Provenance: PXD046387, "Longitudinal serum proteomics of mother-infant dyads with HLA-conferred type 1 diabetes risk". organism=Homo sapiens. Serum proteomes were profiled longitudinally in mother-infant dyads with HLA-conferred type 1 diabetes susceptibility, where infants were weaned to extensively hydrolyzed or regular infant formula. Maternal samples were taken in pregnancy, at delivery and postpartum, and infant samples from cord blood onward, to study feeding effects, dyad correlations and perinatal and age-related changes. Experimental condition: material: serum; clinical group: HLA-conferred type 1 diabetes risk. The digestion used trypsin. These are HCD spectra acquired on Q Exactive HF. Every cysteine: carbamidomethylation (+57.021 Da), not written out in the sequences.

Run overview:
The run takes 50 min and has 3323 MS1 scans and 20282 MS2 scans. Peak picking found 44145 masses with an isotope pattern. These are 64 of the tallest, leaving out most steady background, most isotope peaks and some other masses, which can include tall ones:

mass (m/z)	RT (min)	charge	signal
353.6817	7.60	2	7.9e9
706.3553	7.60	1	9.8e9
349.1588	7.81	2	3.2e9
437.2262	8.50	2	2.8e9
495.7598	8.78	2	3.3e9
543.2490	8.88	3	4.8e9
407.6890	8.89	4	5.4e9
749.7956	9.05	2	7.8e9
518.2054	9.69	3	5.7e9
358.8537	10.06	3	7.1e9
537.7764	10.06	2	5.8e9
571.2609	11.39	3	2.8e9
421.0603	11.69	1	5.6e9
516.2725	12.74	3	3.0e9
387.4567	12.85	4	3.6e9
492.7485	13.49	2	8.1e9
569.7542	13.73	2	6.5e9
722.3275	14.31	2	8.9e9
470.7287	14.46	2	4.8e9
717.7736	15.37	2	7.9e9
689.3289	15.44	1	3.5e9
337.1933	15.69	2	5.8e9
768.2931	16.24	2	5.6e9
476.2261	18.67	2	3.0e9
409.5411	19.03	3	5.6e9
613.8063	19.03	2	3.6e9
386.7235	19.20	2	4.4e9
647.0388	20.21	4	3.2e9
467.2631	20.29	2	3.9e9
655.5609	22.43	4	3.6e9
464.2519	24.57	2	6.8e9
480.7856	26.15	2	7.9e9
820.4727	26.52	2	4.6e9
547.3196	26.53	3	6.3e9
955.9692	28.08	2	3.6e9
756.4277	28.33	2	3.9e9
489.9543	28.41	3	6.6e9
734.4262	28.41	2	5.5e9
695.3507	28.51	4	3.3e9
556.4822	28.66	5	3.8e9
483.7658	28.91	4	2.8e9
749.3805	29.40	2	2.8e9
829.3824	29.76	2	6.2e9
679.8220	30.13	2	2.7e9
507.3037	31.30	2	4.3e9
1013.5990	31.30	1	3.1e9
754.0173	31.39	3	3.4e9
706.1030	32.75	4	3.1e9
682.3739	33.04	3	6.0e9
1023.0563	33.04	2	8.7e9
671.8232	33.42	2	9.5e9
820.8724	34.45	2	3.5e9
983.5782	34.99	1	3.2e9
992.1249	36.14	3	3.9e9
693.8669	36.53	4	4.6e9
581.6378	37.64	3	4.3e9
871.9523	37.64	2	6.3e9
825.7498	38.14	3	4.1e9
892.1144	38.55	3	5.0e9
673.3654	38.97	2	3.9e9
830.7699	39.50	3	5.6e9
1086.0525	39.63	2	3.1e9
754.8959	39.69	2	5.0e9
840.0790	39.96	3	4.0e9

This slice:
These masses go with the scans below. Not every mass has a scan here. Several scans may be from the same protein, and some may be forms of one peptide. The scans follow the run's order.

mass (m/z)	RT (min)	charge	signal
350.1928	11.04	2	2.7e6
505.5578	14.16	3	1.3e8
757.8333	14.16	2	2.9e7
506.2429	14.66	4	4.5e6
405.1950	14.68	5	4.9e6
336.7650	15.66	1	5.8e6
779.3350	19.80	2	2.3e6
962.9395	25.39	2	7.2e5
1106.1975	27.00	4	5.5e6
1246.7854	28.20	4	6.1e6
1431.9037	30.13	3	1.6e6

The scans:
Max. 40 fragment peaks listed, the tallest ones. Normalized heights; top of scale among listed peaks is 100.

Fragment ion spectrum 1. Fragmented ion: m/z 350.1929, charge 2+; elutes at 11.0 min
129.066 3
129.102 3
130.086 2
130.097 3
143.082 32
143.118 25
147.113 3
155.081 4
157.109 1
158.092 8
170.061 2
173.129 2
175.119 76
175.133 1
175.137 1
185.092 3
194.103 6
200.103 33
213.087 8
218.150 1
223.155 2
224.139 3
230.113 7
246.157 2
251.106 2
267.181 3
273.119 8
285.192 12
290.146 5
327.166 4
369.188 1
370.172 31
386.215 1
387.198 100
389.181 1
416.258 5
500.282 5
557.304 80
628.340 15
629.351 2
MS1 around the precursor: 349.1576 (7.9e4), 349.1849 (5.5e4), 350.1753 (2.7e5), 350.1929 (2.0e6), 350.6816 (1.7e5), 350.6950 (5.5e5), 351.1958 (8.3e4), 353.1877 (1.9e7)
Peak assignments:
y1-18 129.10
y1-17 130.09
b2 143.08
y1 147.11
b3 200.10
y2 218.15
y5 500.28
y6 557.30
y7 628.34
Call: AAGQPGAK (confident)
Source protein: Collagen alpha-2(I) chain (COL1A2, P08123)

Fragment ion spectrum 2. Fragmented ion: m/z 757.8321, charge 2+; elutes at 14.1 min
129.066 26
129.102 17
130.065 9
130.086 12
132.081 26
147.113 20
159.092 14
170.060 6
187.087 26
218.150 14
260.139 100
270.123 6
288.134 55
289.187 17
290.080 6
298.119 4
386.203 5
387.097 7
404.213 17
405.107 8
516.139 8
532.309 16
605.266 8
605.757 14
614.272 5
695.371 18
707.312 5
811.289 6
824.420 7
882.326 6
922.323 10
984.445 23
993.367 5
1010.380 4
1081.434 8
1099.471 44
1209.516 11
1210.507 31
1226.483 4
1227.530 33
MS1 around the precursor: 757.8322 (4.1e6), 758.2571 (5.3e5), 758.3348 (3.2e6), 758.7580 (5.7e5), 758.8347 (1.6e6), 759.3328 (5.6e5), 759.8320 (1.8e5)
Peak assignments:
y1-18 129.10
y1-17 130.09
y1 147.11
immonium W 159.09
y2 218.15
a2 260.14
b2-18 270.12
b2 288.13
y3 289.19
int(CE) 290.08
y4-18 386.20
int(DCE-18) 387.10
y4 404.21
int(DCE) 405.11
y5 532.31
y10-18^2 605.27
y10-17^2 605.76
y10^2 614.27
y6 695.37
y11^2 707.31
y7 824.42
y8 984.45
y9 1099.47
y10-18 1209.52
y10-17 1210.51
b9 1226.48
y10 1227.53
Call: TWQDCEYKDAAK (confident)
Source protein: Kininogen-1 (KNG1, P01042)

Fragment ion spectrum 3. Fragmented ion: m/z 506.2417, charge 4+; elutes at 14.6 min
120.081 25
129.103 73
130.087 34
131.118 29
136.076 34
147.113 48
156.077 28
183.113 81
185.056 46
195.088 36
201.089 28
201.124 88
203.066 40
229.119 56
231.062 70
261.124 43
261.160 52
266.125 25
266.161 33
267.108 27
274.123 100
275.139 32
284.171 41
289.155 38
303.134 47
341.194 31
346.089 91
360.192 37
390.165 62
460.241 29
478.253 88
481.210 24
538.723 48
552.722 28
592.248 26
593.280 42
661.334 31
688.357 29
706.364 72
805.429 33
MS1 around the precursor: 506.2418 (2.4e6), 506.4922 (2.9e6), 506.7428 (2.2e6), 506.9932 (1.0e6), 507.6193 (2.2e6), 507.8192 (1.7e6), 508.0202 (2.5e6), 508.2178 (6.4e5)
Peak assignments:
y1-18 129.10
y1-17 130.09
y1 147.11
a2 201.12
b2 229.12
y2-18 266.16
y2 284.17
y3 341.19
int(DDD) 346.09
y4-18 460.24
y4 478.25
y5 593.28
y12^2 661.33
y6-18 688.36
y6 706.36
y7 805.43
Call: LDDDLEHQGGHVLDHGHK (confident)
Source protein: Kininogen-1 (KNG1, P01042)

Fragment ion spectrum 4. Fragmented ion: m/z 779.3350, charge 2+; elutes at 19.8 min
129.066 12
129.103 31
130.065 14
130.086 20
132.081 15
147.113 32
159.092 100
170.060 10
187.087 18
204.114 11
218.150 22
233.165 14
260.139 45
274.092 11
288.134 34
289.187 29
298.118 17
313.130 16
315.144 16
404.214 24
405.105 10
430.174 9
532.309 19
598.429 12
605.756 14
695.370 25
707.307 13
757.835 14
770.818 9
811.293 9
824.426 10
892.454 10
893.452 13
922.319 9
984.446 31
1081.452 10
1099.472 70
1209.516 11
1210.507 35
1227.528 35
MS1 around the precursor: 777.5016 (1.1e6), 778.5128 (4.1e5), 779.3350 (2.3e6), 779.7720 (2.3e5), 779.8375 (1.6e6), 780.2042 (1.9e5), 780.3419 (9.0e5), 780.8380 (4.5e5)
Compared with scan 2, the neutral mass is about 43.01 Da heavier. Recurring here: scan 2's y3, y4, y5, y6, y8, y9, y10 and y11^2.
Peak assignments:
y1-18 129.10
y1-17 130.09
y1 147.11
immonium W 159.09
y2 218.15
y3 289.19
b2-18 313.13
int(WQ) 315.14
y4 404.21
int(DCE) 405.11
int(WQD) 430.17
y5 532.31
y10-17^2 605.76
y6 695.37
y11^2 707.31
prec-17^2 770.82
y8 984.45
y9-18 1081.45
y9 1099.47
y10-18 1209.52
y10-17 1210.51
y10 1227.53
Call: [+43.0058]-TWQDCEYKDAAK (fairly confident)
Source protein: Kininogen-1 (KNG1, P01042)

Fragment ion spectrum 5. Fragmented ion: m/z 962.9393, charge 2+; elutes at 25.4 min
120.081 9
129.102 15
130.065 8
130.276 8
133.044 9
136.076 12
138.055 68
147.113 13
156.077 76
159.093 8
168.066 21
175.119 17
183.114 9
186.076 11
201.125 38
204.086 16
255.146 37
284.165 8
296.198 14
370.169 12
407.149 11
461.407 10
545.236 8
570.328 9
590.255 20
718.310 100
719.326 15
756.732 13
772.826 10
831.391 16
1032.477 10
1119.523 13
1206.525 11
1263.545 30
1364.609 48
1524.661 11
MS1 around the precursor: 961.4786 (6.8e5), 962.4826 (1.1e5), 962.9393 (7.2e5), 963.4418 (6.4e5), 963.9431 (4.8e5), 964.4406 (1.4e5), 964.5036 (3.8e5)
Peak assignments:
immonium C(cam) 133.04
immonium Y 136.08
y1 156.08
b2-18 183.11
b2 201.13
y2 255.15
b3-18 296.20
y3 370.17
y5 590.26
y7 718.31
b7 719.33
y8 831.39
y10 1032.48
y11 1119.52
y12 1206.53
y13 1263.55
y14 1364.61
y15 1524.66
Call: VTISCTGSSSNIGAGYDVH (confident)
Source protein: Immunoglobulin lambda variable 1-40 (IGLV1-40, P01703)

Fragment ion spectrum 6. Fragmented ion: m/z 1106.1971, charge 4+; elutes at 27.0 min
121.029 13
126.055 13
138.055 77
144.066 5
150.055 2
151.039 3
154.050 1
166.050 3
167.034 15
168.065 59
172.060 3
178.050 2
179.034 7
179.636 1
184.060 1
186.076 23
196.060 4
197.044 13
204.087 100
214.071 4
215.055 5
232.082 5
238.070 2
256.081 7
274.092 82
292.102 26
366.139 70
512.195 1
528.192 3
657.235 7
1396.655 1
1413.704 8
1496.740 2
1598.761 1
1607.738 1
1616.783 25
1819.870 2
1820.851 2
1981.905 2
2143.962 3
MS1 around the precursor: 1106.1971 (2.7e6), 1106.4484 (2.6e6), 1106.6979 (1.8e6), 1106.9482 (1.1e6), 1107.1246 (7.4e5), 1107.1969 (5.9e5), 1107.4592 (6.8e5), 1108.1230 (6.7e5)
Peak assignments: nothing assigned
Call: unassigned

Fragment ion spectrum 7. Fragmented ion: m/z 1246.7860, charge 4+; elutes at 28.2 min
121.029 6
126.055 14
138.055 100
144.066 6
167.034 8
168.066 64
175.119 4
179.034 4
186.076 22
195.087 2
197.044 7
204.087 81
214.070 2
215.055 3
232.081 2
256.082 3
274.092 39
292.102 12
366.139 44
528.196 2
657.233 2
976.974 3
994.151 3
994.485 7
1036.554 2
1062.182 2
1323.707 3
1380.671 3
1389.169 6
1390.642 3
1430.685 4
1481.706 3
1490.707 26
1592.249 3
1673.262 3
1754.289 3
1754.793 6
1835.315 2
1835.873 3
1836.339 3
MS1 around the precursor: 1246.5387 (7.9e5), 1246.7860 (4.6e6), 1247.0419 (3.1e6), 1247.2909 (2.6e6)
Peak assignments: nothing assigned
Call: no reliable match

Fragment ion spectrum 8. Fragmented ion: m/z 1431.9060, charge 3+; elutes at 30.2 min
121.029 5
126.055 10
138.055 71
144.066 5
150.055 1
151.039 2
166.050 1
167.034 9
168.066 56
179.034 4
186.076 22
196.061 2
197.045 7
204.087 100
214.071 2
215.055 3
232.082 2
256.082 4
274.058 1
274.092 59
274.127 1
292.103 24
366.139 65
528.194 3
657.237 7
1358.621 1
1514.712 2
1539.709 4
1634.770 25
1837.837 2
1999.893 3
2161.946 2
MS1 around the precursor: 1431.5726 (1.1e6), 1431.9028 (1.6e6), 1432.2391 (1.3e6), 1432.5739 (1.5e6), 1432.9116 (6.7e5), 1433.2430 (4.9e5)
Peak assignments: nothing assigned
Call: none found

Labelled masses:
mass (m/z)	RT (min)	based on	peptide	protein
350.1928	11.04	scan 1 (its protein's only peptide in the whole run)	AAGQPGAK	COL1A2 (rests on one peptide)
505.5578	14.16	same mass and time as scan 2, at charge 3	TWQDCEYKDAAK	KNG1
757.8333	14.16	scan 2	TWQDCEYKDAAK	KNG1
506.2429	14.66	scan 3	LDDDLEHQGGHVLDHGHK	KNG1
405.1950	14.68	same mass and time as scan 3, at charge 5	LDDDLEHQGGHVLDHGHK	KNG1
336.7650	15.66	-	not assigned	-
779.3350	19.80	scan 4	[+43.0058]-TWQDCEYKDAAK	KNG1
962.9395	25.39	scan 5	VTISCTGSSSNIGAGYDVH	IGLV1-40
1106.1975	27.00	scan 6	not assigned	-
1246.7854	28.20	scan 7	not assigned	-
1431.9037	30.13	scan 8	not assigned	-

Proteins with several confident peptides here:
- Scans 2, 3 and 4: 2 peptides of Kininogen-1 (KNG1, P01042). These scans cover residues 90-101 and 479-496 of its 644 residues.